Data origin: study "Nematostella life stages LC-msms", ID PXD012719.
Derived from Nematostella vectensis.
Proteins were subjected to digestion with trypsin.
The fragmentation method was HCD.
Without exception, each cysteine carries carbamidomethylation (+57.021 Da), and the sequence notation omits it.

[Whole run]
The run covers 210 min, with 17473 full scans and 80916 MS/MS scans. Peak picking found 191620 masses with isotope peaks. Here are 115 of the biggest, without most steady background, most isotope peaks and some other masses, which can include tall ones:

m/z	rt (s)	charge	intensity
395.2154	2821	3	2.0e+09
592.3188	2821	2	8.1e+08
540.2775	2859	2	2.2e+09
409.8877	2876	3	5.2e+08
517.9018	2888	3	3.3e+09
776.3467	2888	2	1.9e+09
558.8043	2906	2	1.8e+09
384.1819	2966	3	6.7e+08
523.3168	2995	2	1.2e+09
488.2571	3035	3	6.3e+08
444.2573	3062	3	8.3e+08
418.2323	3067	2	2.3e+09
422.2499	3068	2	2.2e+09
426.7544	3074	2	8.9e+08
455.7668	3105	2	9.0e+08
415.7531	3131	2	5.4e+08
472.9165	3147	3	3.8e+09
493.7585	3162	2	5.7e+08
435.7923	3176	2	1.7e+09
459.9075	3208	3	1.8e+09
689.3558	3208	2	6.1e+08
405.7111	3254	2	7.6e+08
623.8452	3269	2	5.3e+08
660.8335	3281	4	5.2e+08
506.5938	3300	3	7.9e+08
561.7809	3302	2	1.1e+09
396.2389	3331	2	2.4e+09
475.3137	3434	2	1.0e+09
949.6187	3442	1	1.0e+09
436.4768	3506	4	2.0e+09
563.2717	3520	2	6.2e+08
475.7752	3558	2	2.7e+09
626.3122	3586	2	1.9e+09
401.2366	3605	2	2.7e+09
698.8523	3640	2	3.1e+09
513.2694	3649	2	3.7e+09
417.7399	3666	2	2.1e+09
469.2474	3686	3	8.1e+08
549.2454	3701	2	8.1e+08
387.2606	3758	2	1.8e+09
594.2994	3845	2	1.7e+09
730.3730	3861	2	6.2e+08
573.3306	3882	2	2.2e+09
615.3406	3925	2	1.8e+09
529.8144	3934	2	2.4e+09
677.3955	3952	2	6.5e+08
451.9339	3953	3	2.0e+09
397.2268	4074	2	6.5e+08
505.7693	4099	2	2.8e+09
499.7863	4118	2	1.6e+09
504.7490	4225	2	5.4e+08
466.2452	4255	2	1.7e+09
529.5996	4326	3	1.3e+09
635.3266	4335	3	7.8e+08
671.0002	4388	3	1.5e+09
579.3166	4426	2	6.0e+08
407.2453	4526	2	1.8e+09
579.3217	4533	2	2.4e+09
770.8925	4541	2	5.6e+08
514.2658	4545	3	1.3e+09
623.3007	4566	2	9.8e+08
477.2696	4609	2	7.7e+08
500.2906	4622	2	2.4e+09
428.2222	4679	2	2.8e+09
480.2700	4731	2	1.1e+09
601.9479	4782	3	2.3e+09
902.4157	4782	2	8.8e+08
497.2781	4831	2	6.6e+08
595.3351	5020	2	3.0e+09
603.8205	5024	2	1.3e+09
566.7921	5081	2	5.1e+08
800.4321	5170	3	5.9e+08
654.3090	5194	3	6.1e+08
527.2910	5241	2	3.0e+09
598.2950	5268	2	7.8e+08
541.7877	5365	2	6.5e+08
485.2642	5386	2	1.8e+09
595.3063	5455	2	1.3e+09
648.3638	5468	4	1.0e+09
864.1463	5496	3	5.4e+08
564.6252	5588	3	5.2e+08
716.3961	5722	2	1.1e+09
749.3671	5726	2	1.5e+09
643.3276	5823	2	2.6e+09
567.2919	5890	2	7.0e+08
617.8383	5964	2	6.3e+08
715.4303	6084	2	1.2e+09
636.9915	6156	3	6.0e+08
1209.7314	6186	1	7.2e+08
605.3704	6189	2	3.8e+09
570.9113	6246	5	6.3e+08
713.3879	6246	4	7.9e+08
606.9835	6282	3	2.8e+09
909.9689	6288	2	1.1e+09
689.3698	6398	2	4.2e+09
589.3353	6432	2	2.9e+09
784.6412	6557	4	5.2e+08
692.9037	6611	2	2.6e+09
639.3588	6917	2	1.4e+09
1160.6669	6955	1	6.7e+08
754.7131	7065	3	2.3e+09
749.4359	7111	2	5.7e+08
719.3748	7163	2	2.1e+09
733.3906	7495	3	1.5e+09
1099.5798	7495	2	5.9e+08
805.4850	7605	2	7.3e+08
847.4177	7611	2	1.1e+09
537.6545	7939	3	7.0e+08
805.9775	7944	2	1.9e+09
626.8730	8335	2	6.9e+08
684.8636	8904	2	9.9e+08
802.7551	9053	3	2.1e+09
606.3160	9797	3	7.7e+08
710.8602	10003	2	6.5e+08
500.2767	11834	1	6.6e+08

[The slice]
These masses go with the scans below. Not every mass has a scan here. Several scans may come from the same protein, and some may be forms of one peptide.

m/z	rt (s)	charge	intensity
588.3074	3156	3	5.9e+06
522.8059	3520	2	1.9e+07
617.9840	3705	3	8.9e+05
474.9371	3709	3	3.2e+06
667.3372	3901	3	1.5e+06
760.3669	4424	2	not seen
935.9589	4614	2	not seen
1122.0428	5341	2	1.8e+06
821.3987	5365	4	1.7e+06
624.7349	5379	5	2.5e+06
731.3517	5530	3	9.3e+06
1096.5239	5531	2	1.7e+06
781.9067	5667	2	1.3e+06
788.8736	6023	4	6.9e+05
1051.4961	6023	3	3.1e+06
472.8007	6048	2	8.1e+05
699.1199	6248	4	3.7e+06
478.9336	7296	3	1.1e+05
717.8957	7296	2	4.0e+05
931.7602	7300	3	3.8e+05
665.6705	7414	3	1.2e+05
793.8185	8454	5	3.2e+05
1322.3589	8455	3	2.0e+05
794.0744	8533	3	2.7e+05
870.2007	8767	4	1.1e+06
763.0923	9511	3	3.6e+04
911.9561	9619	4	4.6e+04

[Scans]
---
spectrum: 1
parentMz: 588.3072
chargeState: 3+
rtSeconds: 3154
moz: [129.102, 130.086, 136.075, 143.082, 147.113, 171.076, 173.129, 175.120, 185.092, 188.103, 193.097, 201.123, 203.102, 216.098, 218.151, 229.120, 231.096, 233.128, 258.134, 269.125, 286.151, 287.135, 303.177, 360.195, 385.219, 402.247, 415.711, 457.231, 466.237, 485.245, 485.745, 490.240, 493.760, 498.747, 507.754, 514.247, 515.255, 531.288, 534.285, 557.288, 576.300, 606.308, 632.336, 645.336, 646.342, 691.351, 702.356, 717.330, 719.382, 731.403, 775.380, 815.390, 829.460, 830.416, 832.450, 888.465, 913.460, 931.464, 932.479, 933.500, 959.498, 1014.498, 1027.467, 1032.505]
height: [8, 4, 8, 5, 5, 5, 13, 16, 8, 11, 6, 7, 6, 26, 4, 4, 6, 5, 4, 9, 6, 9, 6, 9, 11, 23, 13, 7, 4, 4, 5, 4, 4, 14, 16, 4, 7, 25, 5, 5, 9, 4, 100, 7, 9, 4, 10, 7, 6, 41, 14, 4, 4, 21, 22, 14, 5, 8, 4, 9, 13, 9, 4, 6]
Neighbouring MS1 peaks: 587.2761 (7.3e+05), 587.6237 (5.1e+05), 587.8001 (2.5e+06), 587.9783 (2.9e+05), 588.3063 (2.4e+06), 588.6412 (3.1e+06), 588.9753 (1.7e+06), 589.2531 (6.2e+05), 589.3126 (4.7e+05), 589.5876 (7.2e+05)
Match: unassigned

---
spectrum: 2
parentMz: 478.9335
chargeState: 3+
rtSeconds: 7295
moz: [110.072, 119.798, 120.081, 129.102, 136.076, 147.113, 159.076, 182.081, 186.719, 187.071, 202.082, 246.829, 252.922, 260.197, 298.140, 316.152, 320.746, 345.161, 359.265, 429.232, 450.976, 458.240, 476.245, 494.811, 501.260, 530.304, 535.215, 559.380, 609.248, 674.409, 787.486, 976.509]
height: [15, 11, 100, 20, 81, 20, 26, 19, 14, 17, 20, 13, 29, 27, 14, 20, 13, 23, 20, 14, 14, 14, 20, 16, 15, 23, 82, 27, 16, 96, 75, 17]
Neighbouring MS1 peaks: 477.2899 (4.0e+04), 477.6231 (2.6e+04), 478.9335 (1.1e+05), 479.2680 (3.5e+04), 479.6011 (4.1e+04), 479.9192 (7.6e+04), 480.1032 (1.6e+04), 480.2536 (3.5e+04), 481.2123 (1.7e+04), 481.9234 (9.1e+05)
Match: DASNFLIDTVVIK - 0.99
Assigned peaks: 147.113 = y(1) | 260.197 = y(2) | 359.265 = y(3) | 559.380 = y(5) | 674.409 = y(6) | 787.486 = y(7) | 187.071 = b(2) | 535.215 = b(5) | 129.102 = y(1)-H2O | 159.076 = a(2) | 202.082 = int(SN) | 298.140 = int(DTV-H2O) | 316.152 = int(DTV) | 429.232 = int(IDTV) | 120.081 = immonium F

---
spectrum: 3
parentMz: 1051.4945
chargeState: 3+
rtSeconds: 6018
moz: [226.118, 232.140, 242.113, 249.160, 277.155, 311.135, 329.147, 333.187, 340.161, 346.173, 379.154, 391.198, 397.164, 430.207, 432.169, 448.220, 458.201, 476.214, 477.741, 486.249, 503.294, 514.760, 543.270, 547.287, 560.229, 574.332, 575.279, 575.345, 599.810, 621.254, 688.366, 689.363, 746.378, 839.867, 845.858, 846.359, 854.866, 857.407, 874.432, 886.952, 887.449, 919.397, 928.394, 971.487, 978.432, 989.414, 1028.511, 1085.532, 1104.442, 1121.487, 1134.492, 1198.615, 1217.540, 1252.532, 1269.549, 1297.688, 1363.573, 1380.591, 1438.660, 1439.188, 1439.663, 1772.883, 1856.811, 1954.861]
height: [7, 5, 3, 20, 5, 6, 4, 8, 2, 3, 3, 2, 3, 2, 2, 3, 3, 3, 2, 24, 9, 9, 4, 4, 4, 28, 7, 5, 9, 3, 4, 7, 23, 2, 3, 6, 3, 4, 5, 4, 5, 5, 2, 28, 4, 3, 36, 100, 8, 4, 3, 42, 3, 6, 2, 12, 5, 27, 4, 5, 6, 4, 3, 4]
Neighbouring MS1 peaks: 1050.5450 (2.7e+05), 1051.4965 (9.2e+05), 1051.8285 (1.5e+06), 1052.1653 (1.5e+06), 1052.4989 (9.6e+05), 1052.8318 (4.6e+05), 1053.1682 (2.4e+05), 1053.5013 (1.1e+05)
Match: YIDNDTVYHMQPSGSFVIGGPQGDAGLTGR - 0.99
Assigned peaks: 232.140 = y(2) | 333.187 = y(3) | 503.294 = y(5) | 574.332 = y(6) | 689.363 = y(7) | 746.378 = y(8) | 874.432 = y(9) | 971.487 = y(10) | 486.249 = y(10)²⁺ | 1028.511 = y(11) | 514.760 = y(11)²⁺ | 1085.532 = y(12) | 543.270 = y(12)²⁺ | 1198.615 = y(13) | 599.810 = y(13)²⁺ | 1297.688 = y(14) | 1772.883 = y(19) | 886.952 = y(19)²⁺ | 1438.660 = y(28)²⁺ | 277.155 = b(2) | 621.254 = b(5) | 1121.487 = b(9) | 1252.532 = b(10) | 1380.591 = b(11) | 854.866 = b(15)²⁺ | 928.394 = b(16)²⁺ | 1954.861 = b(17) | 857.407 = y(9)-NH3 | 477.741 = y(10)-NH3²⁺ | 1363.573 = b(11)-NH3 | 845.858 = b(15)-H2O²⁺ | 846.359 = b(15)-NH3²⁺ | 919.397 = b(16)-H2O²⁺ | 249.160 = a(2) | 226.118 = int(QP) | 242.113 = int(PSG) | 329.147 = int(PSGS) | 340.161 = int(GGPQ) | 391.198 = int(GSFV) | 397.164 = int(HMQ) | 432.169 = int(YHM) | 476.214 = int(PSGSF) | 560.229 = int(YHMQ) | 575.279 = int(PSGSFV) | 887.449 = y(19)²⁺+i

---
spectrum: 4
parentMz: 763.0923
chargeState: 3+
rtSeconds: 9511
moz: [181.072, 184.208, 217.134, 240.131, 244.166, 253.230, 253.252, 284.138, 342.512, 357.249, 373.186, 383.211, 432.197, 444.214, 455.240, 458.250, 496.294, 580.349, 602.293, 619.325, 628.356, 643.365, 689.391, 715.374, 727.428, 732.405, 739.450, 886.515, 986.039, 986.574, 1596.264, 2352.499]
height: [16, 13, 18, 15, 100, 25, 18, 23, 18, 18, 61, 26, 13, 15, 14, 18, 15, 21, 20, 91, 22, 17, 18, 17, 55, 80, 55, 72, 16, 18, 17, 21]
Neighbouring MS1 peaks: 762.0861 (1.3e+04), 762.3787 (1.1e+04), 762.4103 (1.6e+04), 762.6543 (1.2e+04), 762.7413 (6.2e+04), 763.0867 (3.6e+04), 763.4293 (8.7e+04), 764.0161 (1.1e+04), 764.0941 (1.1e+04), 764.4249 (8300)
Match: [Carbamyl]-HPLEVIPTPFQVFPWVIPK - 0.40; else something unlisted - 0.60
Assigned peaks: 244.166 = y(2) | 357.249 = y(3) | 739.450 = y(6) | 886.515 = y(7) | 181.072 = b(1) | 619.325 = b(5) | 732.405 = b(6) | 284.138 = int(PW) | 373.186 = int(PFQ) | 383.211 = int(PWV) | 496.294 = int(PWVI)

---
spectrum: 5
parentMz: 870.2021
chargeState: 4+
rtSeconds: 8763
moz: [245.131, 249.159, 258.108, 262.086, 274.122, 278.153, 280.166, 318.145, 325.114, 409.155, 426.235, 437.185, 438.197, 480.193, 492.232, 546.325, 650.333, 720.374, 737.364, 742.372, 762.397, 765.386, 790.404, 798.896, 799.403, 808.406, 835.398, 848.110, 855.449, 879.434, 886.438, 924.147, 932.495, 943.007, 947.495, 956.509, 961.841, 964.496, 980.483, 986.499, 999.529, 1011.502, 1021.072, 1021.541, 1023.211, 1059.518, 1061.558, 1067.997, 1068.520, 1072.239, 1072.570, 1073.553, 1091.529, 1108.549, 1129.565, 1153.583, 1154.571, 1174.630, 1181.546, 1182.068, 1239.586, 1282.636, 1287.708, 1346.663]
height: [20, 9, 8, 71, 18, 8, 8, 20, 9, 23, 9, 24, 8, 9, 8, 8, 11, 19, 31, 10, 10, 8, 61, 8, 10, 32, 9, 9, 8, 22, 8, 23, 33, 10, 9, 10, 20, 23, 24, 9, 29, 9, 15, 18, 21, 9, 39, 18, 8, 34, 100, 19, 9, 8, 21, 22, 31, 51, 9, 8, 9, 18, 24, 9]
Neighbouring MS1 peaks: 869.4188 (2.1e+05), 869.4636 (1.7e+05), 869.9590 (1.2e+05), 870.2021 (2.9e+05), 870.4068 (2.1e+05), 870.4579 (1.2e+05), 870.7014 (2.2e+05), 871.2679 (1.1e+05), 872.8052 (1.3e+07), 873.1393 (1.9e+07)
Match: TCFALLLDGTRLDDFAELHLIEGLTDNATIK isolated at M+2 - 0.90
Assigned peaks: 546.325 = y(5) | 762.397 = y(7) | 932.495 = y(9) | 1061.558 = y(10) | 1174.630 = y(11) | 1287.708 = y(12) | 943.007 = y(17)²⁺ | 848.110 = y(23)³⁺ | 886.438 = y(24)³⁺ | 924.147 = y(25)³⁺ | 961.841 = y(26)³⁺ | 999.529 = y(27)³⁺ | 1023.211 = y(28)³⁺ | 1072.239 = y(29)³⁺ | 262.086 = b(2) | 409.155 = b(3) | 480.193 = b(4) | 1072.570 = y(29)³⁺+i

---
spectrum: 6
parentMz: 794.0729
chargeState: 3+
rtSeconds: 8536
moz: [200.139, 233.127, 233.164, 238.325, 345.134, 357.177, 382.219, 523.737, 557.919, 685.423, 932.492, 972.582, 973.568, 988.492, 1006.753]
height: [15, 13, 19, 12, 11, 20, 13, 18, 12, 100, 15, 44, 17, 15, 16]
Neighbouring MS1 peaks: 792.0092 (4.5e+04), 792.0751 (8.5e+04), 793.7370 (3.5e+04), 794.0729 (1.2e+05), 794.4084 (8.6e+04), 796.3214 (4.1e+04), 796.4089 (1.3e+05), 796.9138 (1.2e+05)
Match: NLEELDVSYNMVSSLPSLAGLK isolated at M+1 - 0.40; else NLEELDVSYN[Deamidated]MVSSLPSLAGLK - 0.15; else something unlisted - 0.45
The extra dalton could be deamidation or an isotope peak.
Assigned peaks for the first candidate: 685.423 = y(7) | 972.582 = y(10) | 357.177 = b(3) | 200.139 = a(2)

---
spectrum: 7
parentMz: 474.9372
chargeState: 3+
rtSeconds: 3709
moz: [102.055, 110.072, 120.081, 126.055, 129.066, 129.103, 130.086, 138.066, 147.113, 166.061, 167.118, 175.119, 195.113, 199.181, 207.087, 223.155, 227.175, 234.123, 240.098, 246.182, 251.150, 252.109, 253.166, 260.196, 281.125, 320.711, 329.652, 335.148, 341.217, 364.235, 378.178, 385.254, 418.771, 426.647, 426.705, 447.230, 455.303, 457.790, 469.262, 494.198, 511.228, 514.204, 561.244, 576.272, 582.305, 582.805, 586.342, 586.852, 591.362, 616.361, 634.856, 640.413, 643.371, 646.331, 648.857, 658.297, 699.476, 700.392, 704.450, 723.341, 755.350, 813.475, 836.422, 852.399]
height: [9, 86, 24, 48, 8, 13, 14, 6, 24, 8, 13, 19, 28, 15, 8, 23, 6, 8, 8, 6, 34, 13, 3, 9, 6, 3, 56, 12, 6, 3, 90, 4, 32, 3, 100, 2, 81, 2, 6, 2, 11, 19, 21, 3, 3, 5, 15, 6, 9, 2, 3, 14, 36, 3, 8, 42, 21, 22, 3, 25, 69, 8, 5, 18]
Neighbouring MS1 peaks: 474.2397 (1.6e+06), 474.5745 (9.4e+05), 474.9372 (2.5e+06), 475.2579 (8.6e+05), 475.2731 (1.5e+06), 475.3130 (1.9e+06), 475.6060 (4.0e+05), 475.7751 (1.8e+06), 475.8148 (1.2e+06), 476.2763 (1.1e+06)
Match: HNFDLRPGVIVR - 0.90
Assigned peaks: 175.119 = y(1) | 640.413 = y(6) | 320.711 = y(6)²⁺ | 455.303 = y(8)²⁺ | 643.371 = y(11)²⁺ | 252.109 = b(2) | 514.204 = b(4) | 634.856 = y(11)-NH3²⁺ | 469.262 = precursor-NH3³⁺ | 110.072 = immonium H | 120.081 = immonium F
Likely co-fragmented peptide: LHLQVIVK, charge 2, m/z 475.31; its peaks: 147.113 = y(1) | 246.182 = y(2) | 251.150 = b(2) | 364.235 = b(3) | 591.362 = b(5) | 699.476 = y(6) | 704.450 = b(6)

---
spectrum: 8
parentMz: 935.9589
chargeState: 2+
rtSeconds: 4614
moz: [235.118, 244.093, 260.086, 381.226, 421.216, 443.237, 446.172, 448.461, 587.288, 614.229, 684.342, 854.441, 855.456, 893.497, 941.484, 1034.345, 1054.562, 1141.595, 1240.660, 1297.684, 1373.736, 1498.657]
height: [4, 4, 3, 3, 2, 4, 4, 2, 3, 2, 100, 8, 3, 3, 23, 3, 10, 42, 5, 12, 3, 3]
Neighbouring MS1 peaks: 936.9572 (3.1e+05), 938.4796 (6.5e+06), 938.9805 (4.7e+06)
Match: MAQDQGVSLSGIPGSGPGGR - 0.99
Assigned peaks: 443.237 = y(5) | 587.288 = y(7) | 684.342 = y(8) | 854.441 = y(10) | 941.484 = y(11) | 1054.562 = y(12) | 1141.595 = y(13) | 1240.660 = y(14) | 1297.684 = y(15) | 446.172 = b(4) | 614.229 = b(6)-NH3 | 244.093 = int(QD)

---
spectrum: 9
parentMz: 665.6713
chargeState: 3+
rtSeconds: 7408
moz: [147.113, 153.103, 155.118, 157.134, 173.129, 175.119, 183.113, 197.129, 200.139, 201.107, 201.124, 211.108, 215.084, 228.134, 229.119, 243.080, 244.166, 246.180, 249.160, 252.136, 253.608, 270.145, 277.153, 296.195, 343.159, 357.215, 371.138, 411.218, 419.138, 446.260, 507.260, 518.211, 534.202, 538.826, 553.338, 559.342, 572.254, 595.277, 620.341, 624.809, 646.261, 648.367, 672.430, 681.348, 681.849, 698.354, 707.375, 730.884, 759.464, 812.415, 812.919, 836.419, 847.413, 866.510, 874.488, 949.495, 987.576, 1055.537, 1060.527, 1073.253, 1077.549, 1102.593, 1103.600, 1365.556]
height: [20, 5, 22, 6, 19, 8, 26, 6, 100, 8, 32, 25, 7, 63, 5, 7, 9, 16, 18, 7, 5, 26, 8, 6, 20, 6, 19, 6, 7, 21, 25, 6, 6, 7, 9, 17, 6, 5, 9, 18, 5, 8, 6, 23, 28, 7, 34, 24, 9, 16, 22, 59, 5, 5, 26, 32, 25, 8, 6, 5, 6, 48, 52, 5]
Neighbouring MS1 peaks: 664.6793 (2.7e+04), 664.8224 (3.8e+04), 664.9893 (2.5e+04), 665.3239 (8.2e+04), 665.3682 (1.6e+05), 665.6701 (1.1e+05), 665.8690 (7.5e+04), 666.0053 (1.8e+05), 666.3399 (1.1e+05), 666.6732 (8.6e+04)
Match: ISSLPMSMAQLESLCSLK - 0.99
Assigned peaks: 147.113 = y(1) | 507.260 = y(4) | 620.341 = y(5) | 707.375 = y(6) | 836.419 = y(7) | 949.495 = y(8) | 201.124 = b(2) | 847.413 = b(8) | 1060.527 = y(9)-NH3 | 183.113 = b(2)-H2O | 270.145 = b(3)-H2O | 698.354 = b(7)-H2O | 173.129 = a(2) | 518.211 = int(PMSMA)
Likely co-fragmented peptide: NLDLDSIIAEVK, charge 2, m/z 665.37; its peaks: 228.134 = b(2) | 246.180 = y(2) | 343.159 = b(3) | 446.260 = y(4) | 559.342 = y(5) | 672.430 = y(6) | 759.464 = y(7) | 874.488 = y(8) | 987.576 = y(9) | 1102.593 = y(10)

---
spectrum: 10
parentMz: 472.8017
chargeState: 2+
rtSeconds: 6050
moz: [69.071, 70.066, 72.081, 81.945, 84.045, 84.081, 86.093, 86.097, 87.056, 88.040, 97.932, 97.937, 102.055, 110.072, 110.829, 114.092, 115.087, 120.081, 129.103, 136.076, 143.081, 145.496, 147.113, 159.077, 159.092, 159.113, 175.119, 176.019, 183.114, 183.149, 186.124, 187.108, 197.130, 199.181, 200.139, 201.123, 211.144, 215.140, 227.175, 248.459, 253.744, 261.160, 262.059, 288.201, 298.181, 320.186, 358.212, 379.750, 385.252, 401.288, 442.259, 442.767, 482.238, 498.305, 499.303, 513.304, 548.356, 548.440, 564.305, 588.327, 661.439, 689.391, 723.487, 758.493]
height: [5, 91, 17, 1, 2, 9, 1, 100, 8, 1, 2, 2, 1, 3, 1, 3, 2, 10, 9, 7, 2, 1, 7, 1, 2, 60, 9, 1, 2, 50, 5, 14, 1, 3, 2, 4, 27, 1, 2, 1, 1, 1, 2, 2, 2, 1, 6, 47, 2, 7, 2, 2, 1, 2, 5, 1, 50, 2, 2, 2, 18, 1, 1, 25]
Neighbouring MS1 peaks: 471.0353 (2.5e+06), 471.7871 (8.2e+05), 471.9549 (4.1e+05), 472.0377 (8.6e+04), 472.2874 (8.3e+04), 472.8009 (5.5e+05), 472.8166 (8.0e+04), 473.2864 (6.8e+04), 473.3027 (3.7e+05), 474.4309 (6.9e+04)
Match: SVPLFLIR - 0.99
Assigned peaks: 175.119 = y(1) | 288.201 = y(2) | 401.288 = y(3) | 548.356 = y(4) | 661.439 = y(5) | 758.493 = y(6) | 379.750 = y(6)²⁺ | 187.108 = b(2) | 159.113 = a(2) | 183.149 = int(PL-CO) | 197.130 = int(VP) | 199.181 = int(LI-CO) | 211.144 = int(PL) | 227.175 = int(LI) | 261.160 = int(LF) | 358.212 = int(PLF) | 70.066 = immonium P | 72.081 = immonium V | 86.097 = immonium L/I | 120.081 = immonium F

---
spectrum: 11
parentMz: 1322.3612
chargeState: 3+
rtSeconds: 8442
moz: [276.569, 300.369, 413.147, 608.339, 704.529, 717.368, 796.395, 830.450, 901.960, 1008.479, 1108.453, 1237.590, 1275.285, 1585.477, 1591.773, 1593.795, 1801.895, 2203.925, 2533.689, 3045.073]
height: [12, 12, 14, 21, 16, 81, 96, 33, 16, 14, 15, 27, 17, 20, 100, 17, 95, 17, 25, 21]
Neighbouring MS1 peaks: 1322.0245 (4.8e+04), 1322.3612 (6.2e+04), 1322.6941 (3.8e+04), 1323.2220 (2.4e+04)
Match: ITAADVQTAASAALAAQPTPVAAAPIPGTVYEDIPLSNMR isolated at M+2 - 0.60; else something unlisted - 0.40
Assigned peaks: 717.368 = y(6) | 830.450 = y(7) | 1237.590 = y(10) | 1591.773 = y(14) | 796.395 = y(14)²⁺ | 1801.895 = y(16)

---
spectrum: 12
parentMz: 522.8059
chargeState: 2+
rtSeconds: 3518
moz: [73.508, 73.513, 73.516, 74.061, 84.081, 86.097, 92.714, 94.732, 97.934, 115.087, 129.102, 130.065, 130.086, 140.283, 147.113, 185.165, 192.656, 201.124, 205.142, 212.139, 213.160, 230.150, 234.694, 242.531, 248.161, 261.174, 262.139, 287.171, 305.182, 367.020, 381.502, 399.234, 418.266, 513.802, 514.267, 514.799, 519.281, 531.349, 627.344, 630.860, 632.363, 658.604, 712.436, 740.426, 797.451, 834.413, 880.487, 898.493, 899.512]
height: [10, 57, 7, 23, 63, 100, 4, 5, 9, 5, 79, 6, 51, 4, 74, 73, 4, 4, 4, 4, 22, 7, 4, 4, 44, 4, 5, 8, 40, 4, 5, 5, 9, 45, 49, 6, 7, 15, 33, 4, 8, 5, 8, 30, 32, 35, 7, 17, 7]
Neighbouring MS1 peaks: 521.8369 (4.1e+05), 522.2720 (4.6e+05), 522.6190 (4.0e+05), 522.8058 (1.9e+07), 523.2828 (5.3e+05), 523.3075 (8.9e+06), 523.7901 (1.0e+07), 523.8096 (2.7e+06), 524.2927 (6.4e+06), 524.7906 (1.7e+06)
Match: QKEAGLLSAK - 0.90
Assigned peaks: 147.113 = y(1) | 305.182 = y(3) | 418.266 = y(4) | 531.349 = y(5) | 514.267 = b(5) | 627.344 = b(6) | 740.426 = b(7) | 898.493 = b(9) | 129.102 = y(1)-H2O | 130.086 = y(1)-NH3 | 201.124 = y(2)-NH3 | 287.171 = y(3)-H2O | 899.512 = y(9)-NH3 | 880.487 = b(9)-H2O | 712.436 = a(7) | 513.802 = precursor-H2O²⁺ | 84.081 = immonium K-NH3 | 86.097 = immonium L/I

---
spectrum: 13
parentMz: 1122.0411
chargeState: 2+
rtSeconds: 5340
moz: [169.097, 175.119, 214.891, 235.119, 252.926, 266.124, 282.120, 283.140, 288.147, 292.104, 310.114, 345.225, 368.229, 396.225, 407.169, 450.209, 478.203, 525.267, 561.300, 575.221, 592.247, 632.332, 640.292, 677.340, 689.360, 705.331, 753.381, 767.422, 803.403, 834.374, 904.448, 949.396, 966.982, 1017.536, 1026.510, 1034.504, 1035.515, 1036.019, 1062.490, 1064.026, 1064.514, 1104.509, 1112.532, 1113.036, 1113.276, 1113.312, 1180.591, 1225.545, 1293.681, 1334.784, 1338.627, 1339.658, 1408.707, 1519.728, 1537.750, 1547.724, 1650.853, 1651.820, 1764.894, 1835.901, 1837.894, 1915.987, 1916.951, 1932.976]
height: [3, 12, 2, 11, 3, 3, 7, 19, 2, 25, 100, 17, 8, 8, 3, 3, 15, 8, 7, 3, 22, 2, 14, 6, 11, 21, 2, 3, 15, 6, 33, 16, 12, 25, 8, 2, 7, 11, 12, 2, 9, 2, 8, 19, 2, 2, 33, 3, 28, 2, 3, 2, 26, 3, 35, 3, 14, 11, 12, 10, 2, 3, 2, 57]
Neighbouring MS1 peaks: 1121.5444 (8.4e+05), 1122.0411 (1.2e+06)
Match: no peptide assigned

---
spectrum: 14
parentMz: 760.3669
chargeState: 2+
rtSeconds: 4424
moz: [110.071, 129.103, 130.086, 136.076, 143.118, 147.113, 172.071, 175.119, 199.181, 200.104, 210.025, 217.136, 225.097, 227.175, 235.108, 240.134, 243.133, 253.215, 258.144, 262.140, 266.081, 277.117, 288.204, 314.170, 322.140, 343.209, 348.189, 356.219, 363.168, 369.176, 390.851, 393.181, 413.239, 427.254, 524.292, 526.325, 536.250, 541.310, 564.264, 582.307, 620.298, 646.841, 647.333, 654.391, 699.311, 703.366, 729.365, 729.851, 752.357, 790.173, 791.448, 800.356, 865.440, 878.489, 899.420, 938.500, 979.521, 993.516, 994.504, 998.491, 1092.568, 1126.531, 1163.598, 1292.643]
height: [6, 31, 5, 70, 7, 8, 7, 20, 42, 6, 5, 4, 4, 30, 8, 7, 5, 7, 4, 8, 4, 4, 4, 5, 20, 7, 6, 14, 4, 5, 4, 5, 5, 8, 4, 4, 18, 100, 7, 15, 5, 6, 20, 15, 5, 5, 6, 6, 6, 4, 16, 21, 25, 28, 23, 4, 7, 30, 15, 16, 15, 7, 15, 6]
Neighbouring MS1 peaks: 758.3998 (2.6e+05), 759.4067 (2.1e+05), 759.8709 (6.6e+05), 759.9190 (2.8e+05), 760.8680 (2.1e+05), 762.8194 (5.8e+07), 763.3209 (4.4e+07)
Match: SAYAQVVTYGMNSK isolated at M+1 - 0.99
Assigned peaks: 147.113 = y(1) | 348.189 = y(3) | 536.250 = y(5) | 699.311 = y(6) | 800.356 = y(7) | 899.420 = y(8) | 998.491 = y(9) | 322.140 = b(3) | 393.181 = b(4) | 620.298 = b(6) | 129.103 = y(1)-H2O | 130.086 = y(1)-NH3 | 363.168 = int(YAQ) | 136.076 = immonium Y

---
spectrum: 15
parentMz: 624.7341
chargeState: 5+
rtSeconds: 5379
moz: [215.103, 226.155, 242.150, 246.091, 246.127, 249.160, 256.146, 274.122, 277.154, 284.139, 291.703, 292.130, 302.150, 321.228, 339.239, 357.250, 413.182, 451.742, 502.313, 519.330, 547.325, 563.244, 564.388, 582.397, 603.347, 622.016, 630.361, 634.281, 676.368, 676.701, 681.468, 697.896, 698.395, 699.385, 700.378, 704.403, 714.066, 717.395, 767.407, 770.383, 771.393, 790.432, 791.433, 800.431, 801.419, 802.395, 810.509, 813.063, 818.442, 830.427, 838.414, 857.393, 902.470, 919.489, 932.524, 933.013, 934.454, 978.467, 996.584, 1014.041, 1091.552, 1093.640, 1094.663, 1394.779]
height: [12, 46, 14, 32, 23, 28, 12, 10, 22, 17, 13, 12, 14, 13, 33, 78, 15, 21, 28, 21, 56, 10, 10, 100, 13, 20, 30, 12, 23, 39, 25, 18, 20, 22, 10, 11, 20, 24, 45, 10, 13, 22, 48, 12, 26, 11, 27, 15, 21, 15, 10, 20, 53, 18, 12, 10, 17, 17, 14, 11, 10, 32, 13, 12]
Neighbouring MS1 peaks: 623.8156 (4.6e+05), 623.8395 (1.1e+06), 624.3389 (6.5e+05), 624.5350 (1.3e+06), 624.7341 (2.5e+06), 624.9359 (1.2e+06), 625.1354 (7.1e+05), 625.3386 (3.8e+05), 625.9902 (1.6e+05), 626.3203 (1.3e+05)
Match: KPIYQSTCLYGHFKPGFPWEVPKPLK isolated at M+2 - 0.99
Assigned peaks: 357.250 = y(3) | 582.397 = y(5) | 291.703 = y(5)²⁺ | 681.468 = y(6) | 810.509 = y(7) | 996.584 = y(8) | 1093.640 = y(9) | 547.325 = y(9)²⁺ | 1394.779 = y(12) | 697.896 = y(12)²⁺ | 932.524 = y(16)²⁺ | 622.016 = y(16)³⁺ | 1014.041 = y(17)²⁺ | 676.368 = y(17)³⁺ | 714.066 = y(18)³⁺ | 767.407 = y(19)³⁺ | 226.155 = b(2) | 339.239 = b(3) | 630.361 = b(5) | 717.395 = b(6) | 818.442 = b(7) | 978.467 = b(8) | 1091.552 = b(9) | 813.063 = b(20)³⁺ | 321.228 = b(3)-H2O | 699.385 = b(6)-H2O | 800.431 = b(7)-H2O | 801.419 = b(7)-NH3 | 246.127 = int(CL-CO) | 249.160 = int(IY-CO) | 256.146 = int(PW-CO) | 274.122 = int(CL) | 277.154 = int(IY) | 284.139 = int(PW) | 292.130 = int(YQ) | 302.150 = int(PGF) | 413.182 = int(PWE) | 676.701 = y(17)³⁺+i | 698.395 = y(12)²⁺+i

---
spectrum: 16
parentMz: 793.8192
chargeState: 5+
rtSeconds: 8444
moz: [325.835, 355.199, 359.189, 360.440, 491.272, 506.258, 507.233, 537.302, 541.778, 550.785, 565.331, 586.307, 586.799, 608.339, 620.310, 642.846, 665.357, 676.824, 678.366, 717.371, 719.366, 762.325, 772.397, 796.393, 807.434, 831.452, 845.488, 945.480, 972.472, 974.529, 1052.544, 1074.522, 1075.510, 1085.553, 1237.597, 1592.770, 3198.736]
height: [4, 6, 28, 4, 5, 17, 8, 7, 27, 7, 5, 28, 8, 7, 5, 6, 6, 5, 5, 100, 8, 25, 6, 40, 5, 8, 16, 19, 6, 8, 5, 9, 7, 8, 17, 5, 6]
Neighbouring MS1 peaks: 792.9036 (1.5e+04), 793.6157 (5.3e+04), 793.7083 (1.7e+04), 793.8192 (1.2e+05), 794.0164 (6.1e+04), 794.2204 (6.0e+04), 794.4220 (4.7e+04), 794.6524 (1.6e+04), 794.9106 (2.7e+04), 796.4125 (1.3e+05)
Match: ITAADVQTAASAALAAQPTPVAAAPIPGTVYEDIPLSNMR isolated at M+2 - 0.60; else something unlisted - 0.40
Assigned peaks: 507.233 = y(4) | 717.371 = y(6) | 359.189 = y(6)²⁺ | 945.480 = y(8) | 1074.522 = y(9) | 1237.597 = y(10) | 796.393 = y(14)²⁺ | 355.199 = int(PGTV) | 537.302 = int(PTPVAA) | 565.331 = int(PIPGTV)

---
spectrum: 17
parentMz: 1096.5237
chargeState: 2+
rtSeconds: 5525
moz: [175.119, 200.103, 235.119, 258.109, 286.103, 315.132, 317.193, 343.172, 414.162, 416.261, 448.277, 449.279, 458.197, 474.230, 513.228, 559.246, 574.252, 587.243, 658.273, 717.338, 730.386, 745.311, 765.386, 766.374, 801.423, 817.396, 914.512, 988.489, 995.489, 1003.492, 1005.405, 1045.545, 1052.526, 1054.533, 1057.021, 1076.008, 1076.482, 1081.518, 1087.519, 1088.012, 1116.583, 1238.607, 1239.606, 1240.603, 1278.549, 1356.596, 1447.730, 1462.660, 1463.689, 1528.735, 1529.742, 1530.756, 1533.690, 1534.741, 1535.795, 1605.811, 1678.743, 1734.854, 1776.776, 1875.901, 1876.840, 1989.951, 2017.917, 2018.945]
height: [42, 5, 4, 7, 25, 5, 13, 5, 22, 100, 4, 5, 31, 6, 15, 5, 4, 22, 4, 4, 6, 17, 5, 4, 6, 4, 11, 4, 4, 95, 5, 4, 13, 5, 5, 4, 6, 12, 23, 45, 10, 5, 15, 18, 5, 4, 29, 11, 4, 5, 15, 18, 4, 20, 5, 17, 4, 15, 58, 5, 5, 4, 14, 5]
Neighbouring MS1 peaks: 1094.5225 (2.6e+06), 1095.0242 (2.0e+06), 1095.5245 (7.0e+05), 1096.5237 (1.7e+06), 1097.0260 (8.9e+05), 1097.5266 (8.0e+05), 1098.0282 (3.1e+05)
Match: ADRDEASPYAAMLAAQDVAAR - 0.99
Assigned peaks: 175.119 = y(1) | 317.193 = y(3) | 416.261 = y(4) | 730.386 = y(7) | 801.423 = y(8) | 914.512 = y(9) | 1045.545 = y(10) | 1116.583 = y(11) | 1447.730 = y(14) | 1534.741 = y(15) | 1605.811 = y(16) | 1734.854 = y(17) | 1003.492 = y(19)²⁺ | 343.172 = b(3) | 458.197 = b(4) | 587.243 = b(5) | 658.273 = b(6) | 745.311 = b(7) | 1076.482 = b(10) | 574.252 = b(11)²⁺ | 1278.549 = b(12) | 1462.660 = b(14) | 1533.690 = b(15) | 1776.776 = b(17) | 2017.917 = b(20) | 559.246 = a(5) | 1087.519 = precursor-H2O²⁺ | 1088.012 = precursor-NH3²⁺ | 200.103 = int(AQ) | 315.132 = int(AQD)

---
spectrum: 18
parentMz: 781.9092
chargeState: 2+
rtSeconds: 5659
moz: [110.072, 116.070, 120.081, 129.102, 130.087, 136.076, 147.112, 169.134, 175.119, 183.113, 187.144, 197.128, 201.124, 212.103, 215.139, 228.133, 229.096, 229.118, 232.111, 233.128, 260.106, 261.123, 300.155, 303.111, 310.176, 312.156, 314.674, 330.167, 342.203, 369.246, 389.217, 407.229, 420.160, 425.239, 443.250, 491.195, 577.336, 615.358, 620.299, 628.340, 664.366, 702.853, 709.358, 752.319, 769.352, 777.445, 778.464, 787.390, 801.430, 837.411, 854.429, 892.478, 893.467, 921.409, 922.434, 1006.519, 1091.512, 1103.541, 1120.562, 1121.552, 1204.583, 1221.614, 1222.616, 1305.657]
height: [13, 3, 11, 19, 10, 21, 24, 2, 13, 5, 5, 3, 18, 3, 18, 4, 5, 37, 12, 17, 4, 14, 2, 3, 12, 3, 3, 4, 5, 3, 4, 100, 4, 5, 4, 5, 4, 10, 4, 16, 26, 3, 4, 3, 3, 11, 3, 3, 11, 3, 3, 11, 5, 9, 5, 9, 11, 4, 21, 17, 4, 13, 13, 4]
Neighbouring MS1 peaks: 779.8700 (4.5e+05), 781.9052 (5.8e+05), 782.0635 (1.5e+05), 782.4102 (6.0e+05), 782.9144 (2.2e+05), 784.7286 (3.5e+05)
Match: LDLTNNDISGLPYK - 0.99
Assigned peaks: 147.112 = y(1) | 310.176 = y(2) | 407.229 = y(3) | 577.336 = y(5) | 664.366 = y(6) | 777.445 = y(7) | 892.478 = y(8) | 1006.519 = y(9) | 1120.562 = y(10) | 1221.614 = y(11) | 229.118 = b(2) | 342.203 = b(3) | 443.250 = b(4) | 129.102 = y(1)-H2O | 130.087 = y(1)-NH3 | 389.217 = y(3)-H2O | 1103.541 = y(10)-NH3 | 1204.583 = y(11)-NH3 | 425.239 = b(4)-H2O | 201.124 = a(2) | 187.144 = int(LT-CO) | 197.128 = int(LT-H2O) | 215.139 = int(LT) | 233.128 = int(PY-CO) | 261.123 = int(PY) | 312.156 = int(DLT-H2O) | 330.167 = int(DLT) | 136.076 = immonium Y | 1222.616 = y(11)+i

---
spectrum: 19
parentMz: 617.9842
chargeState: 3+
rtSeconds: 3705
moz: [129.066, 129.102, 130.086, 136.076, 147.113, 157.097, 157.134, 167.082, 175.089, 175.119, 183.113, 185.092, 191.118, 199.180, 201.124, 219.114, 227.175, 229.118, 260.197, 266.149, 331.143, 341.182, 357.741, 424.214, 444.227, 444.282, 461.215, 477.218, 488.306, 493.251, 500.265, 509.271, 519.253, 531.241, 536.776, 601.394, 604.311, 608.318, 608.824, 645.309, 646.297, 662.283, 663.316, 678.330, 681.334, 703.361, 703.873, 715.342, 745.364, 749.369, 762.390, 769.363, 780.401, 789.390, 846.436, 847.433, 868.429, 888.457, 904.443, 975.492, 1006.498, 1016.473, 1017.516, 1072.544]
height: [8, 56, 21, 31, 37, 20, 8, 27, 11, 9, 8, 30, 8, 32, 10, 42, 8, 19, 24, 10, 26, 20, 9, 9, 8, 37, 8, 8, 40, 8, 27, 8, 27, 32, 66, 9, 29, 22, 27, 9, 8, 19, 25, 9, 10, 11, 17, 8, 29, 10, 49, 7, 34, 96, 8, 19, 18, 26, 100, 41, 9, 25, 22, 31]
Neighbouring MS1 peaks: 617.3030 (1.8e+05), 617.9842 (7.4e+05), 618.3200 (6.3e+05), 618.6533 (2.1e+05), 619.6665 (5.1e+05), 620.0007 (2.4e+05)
Match: QNHLTSVPSVGQCPSLK - 0.99
Assigned peaks: 147.113 = y(1) | 260.197 = y(2) | 444.282 = y(4) | 604.311 = y(5) | 789.390 = y(7) | 888.457 = y(8) | 975.492 = y(9) | 1072.544 = y(10) | 536.776 = y(10)²⁺ | 493.251 = b(4) | 681.334 = b(6) | 780.401 = b(7) | 129.102 = y(1)-H2O | 130.086 = y(1)-NH3 | 715.342 = y(6)-NH3 | 663.316 = b(6)-H2O | 762.390 = b(7)-H2O | 341.182 = int(PSVG)

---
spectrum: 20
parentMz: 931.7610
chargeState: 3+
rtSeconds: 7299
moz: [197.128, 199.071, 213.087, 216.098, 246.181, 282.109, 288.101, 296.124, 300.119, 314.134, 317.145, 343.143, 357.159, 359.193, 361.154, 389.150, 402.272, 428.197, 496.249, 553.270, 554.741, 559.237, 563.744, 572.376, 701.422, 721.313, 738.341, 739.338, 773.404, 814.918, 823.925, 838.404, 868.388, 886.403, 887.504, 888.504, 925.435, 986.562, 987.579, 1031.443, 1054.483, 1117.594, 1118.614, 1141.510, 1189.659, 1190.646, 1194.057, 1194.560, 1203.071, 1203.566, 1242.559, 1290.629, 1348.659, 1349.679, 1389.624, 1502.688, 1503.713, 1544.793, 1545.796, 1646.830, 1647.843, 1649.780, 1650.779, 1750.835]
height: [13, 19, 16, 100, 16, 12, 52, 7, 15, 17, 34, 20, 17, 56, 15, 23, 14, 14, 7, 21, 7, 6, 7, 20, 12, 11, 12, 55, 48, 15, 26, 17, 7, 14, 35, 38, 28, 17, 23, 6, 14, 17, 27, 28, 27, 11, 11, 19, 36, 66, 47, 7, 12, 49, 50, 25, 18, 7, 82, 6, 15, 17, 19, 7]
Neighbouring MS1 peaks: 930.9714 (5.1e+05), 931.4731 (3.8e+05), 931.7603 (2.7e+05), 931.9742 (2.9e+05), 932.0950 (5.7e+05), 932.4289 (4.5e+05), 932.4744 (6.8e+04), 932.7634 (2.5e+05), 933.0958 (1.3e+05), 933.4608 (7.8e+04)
Match: [Acetyl]-MNTPDTLNNTFLFTSESVGEGHPDK - 0.99
Assigned peaks: 359.193 = y(3) | 496.249 = y(4) | 553.270 = y(5) | 739.338 = y(7) | 838.404 = y(8) | 925.435 = y(9) | 1054.483 = y(10) | 1141.510 = y(11) | 1242.559 = y(12) | 1389.624 = y(13) | 1649.780 = y(15) | 1750.835 = y(16) | 1203.071 = y(22)²⁺ | 288.101 = b(2) | 389.150 = b(3) | 1194.057 = y(22)-H2O²⁺ | 1194.560 = y(22)-NH3²⁺ | 361.154 = a(3) | 296.124 = int(TPD-H2O) | 314.134 = int(TPD) | 1203.566 = y(22)²⁺+i | 1650.779 = y(15)+i

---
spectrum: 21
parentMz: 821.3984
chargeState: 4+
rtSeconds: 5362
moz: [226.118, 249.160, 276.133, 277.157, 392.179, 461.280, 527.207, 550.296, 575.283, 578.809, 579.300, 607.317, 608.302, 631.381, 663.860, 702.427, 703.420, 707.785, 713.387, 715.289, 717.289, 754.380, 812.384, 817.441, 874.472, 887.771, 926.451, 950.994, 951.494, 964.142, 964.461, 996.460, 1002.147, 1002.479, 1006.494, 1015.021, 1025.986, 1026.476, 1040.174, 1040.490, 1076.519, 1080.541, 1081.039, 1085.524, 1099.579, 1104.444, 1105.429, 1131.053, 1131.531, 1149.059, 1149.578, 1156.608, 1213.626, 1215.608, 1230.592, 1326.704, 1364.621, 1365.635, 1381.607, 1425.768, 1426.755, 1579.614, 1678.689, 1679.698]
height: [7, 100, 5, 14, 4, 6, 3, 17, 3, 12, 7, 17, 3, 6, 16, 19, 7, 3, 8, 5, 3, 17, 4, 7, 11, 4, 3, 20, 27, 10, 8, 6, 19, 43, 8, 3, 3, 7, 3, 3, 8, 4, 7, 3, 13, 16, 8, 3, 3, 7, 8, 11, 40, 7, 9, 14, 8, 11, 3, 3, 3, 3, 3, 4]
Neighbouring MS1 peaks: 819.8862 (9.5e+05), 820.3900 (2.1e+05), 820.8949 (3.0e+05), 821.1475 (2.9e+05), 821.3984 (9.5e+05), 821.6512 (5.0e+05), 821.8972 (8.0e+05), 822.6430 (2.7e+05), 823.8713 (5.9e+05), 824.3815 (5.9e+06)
Match: YIDNDTVYHMQPSGSFVIGGPQGDAGLTGRK isolated at M+2 - 0.90; else YIDN[Deamidated]DTVYHMQPSGSFVIGGPQGDAGLTGRK isolated at M+1 - 0.05
The extra dalton could be deamidation or an isotope peak.
Assigned peaks for the first candidate: 461.280 = y(4) | 631.381 = y(6) | 702.427 = y(7) | 817.441 = y(8) | 874.472 = y(9) | 1099.579 = y(11) | 550.296 = y(11)²⁺ | 1156.608 = y(12) | 578.809 = y(12)²⁺ | 1213.626 = y(13) | 607.317 = y(13)²⁺ | 1326.704 = y(14) | 663.860 = y(14)²⁺ | 1425.768 = y(15) | 713.387 = y(15)²⁺ | 950.994 = y(20)²⁺ | 1015.021 = y(21)²⁺ | 1080.541 = y(22)²⁺ | 1149.059 = y(23)²⁺ | 1230.592 = y(24)²⁺ | 1002.147 = y(29)³⁺ | 277.157 = b(2) | 392.179 = b(3) | 1006.494 = y(21)-NH3²⁺ | 1104.444 = b(9)-NH3 | 1131.531 = b(21)-NH3²⁺ | 249.160 = a(2) | 226.118 = int(QP) | 575.283 = int(PSGSFV) | 951.494 = y(20)²⁺+i | 1002.479 = y(29)³⁺+i | 1081.039 = y(22)²⁺+i

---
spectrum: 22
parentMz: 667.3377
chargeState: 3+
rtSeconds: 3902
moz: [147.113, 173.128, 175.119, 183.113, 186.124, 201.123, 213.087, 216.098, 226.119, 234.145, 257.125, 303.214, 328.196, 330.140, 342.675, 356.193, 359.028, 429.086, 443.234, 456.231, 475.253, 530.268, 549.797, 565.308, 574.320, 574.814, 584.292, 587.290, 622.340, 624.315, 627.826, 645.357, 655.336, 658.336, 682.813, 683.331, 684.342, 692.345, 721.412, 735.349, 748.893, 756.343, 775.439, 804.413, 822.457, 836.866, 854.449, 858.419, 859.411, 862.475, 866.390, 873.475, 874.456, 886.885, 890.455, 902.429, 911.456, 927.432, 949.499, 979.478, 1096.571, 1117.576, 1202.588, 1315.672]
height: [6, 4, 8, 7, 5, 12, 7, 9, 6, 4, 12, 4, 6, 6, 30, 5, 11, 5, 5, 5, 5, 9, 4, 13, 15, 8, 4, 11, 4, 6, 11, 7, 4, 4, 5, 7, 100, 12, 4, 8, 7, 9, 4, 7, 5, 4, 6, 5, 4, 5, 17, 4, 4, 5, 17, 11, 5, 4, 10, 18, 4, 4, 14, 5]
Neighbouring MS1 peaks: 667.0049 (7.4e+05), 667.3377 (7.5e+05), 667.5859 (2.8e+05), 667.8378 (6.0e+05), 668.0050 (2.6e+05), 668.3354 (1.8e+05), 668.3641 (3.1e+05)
Match: KMAQDQGVSLSGIPGSGPGGR isolated at M+1 - 0.90
Assigned peaks: 175.119 = y(1) | 443.234 = y(5) | 530.268 = y(6) | 587.290 = y(7) | 684.342 = y(8) | 342.675 = y(8)²⁺ | 854.449 = y(10) | 858.419 = b(8) | 1202.588 = b(12) | 1315.672 = b(13) | 658.336 = b(13)²⁺ | 257.125 = y(6)-NH3²⁺ | 927.432 = b(9)-H2O

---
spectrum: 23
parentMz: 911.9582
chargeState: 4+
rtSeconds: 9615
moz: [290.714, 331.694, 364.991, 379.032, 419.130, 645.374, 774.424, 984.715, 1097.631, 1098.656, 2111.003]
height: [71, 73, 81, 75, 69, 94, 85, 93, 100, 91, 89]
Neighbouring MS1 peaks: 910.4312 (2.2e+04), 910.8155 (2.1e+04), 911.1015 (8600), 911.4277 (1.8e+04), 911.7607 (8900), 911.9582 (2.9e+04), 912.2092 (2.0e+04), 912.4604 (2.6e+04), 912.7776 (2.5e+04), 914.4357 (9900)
Match: GNQGTVSTEDCTPPLQVFGSDELLPLLEPLYPR isolated at M+2 - 0.55; else something unlisted - 0.45
Assigned peaks: 645.374 = y(5) | 774.424 = y(6) | 1097.631 = y(9)

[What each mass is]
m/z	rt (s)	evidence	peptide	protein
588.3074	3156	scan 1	unassigned	-
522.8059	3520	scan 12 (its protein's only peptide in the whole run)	QKEAGLLSAK	Coiled-coil domain-containing protein 57 (A7T4P0) (rests on one peptide)
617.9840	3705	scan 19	QNHLTSVPSVGQCPSLK	Leucine-rich repeat-containing protein 40 (A7RKB1)
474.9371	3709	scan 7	HNFDLRPGVIVR	S-adenosylmethionine synthase (A7SEP6)
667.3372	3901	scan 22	KMAQDQGVSLSGIPGSGPGGR isolated at M+1	Acetyltransferase component of pyruvate dehydrogenase complex (A7SQK2)
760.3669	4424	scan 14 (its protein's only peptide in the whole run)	SAYAQVVTYGMNSK isolated at M+1	AAA+ ATPase domain-containing protein (A7S706) (rests on one peptide)
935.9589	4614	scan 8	MAQDQGVSLSGIPGSGPGGR	Acetyltransferase component of pyruvate dehydrogenase complex (A7SQK2)
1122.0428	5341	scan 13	unassigned	-
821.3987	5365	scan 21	YIDNDTVYHMQPSGSFVIGGPQGDAGLTGRK isolated at M+2	S-adenosylmethionine synthase (A7SEP6)
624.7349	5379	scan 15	KPIYQSTCLYGHFKPGFPWEVPKPLK isolated at M+2	S-adenosylmethionine synthase (A7SEP6)
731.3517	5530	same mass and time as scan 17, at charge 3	ADRDEASPYAAMLAAQDVAAR	40S ribosomal protein S14 (A7S2J5)
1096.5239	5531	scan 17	ADRDEASPYAAMLAAQDVAAR	40S ribosomal protein S14 (A7S2J5)
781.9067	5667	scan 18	LDLTNNDISGLPYK	Leucine-rich repeat-containing protein 40 (A7RKB1)
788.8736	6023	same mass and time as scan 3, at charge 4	YIDNDTVYHMQPSGSFVIGGPQGDAGLTGR	S-adenosylmethionine synthase (A7SEP6)
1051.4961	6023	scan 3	YIDNDTVYHMQPSGSFVIGGPQGDAGLTGR	S-adenosylmethionine synthase (A7SEP6)
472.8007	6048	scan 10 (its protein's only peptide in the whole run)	SVPLFLIR	RING/Ubox-like zinc-binding domain-containing protein (A8DV99) (rests on one peptide)
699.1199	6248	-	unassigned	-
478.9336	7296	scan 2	DASNFLIDTVVIK	Clu domain-containing protein (A7RFD0)
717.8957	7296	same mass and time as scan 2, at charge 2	DASNFLIDTVVIK	Clu domain-containing protein (A7RFD0)
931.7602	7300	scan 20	[Acetyl]-MNTPDTLNNTFLFTSESVGEGHPDK	S-adenosylmethionine synthase (A7SEP6)
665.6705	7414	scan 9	ISSLPMSMAQLESLCSLK	Leucine-rich repeat-containing protein 40 (A7RKB1)
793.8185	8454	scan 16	ITAADVQTAASAALAAQPTPVAAAPIPGTVYEDIPLSNMR isolated at M+2 (uncertain)	Acetyltransferase component of pyruvate dehydrogenase complex (A7SQK2), if the peptide is right
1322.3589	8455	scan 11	ITAADVQTAASAALAAQPTPVAAAPIPGTVYEDIPLSNMR isolated at M+2 (uncertain)	Acetyltransferase component of pyruvate dehydrogenase complex (A7SQK2), if the peptide is right
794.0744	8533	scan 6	NLEELDVSYNMVSSLPSLAGLK isolated at M+1 (only a guess)	Leucine-rich repeat-containing protein 40 (A7RKB1), if the peptide is right
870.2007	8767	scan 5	TCFALLLDGTRLDDFAELHLIEGLTDNATIK isolated at M+2	Clu domain-containing protein (A7RFD0)
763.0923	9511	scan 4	[Carbamyl]-HPLEVIPTPFQVFPWVIPK (only a guess)	Clu domain-containing protein (A7RFD0), if the peptide is right
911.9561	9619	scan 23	GNQGTVSTEDCTPPLQVFGSDELLPLLEPLYPR isolated at M+2 (uncertain)	Clu domain-containing protein (A7RFD0), if the peptide is right

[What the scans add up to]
- Scans 2 and 5: 2 peptides of Clu domain-containing protein (NEMVEDRAFT_v1g60050, A7RFD0). These scans cover residues 26-56 and 677-689 of its 1128 residues. Scans 4 and 23 may belong here too.
- Scans 3, 7, 15, 20 and 21: 5 peptides of S-adenosylmethionine synthase (NEMVEDRAFT_v1g233095, A7SEP6). These scans cover residues 1-25, 228-258, 344-355 and 361-386 of its 406 residues.
- Scans 8 and 22: 2 peptides of Acetyltransferase component of pyruvate dehydrogenase complex (NEMVEDRAFT_v1g227398, A7SQK2). These scans cover residues 137-157 of its 416 residues. Scans 11 and 16 may belong here too.
- Scans 9, 18 and 19: 3 peptides of Leucine-rich repeat-containing protein 40 (NEMVEDRAFT_v1g159727, A7RKB1). These scans cover residues 135-152, 246-262 and 311-324 of its 602 residues. Scan 6 may belong here too.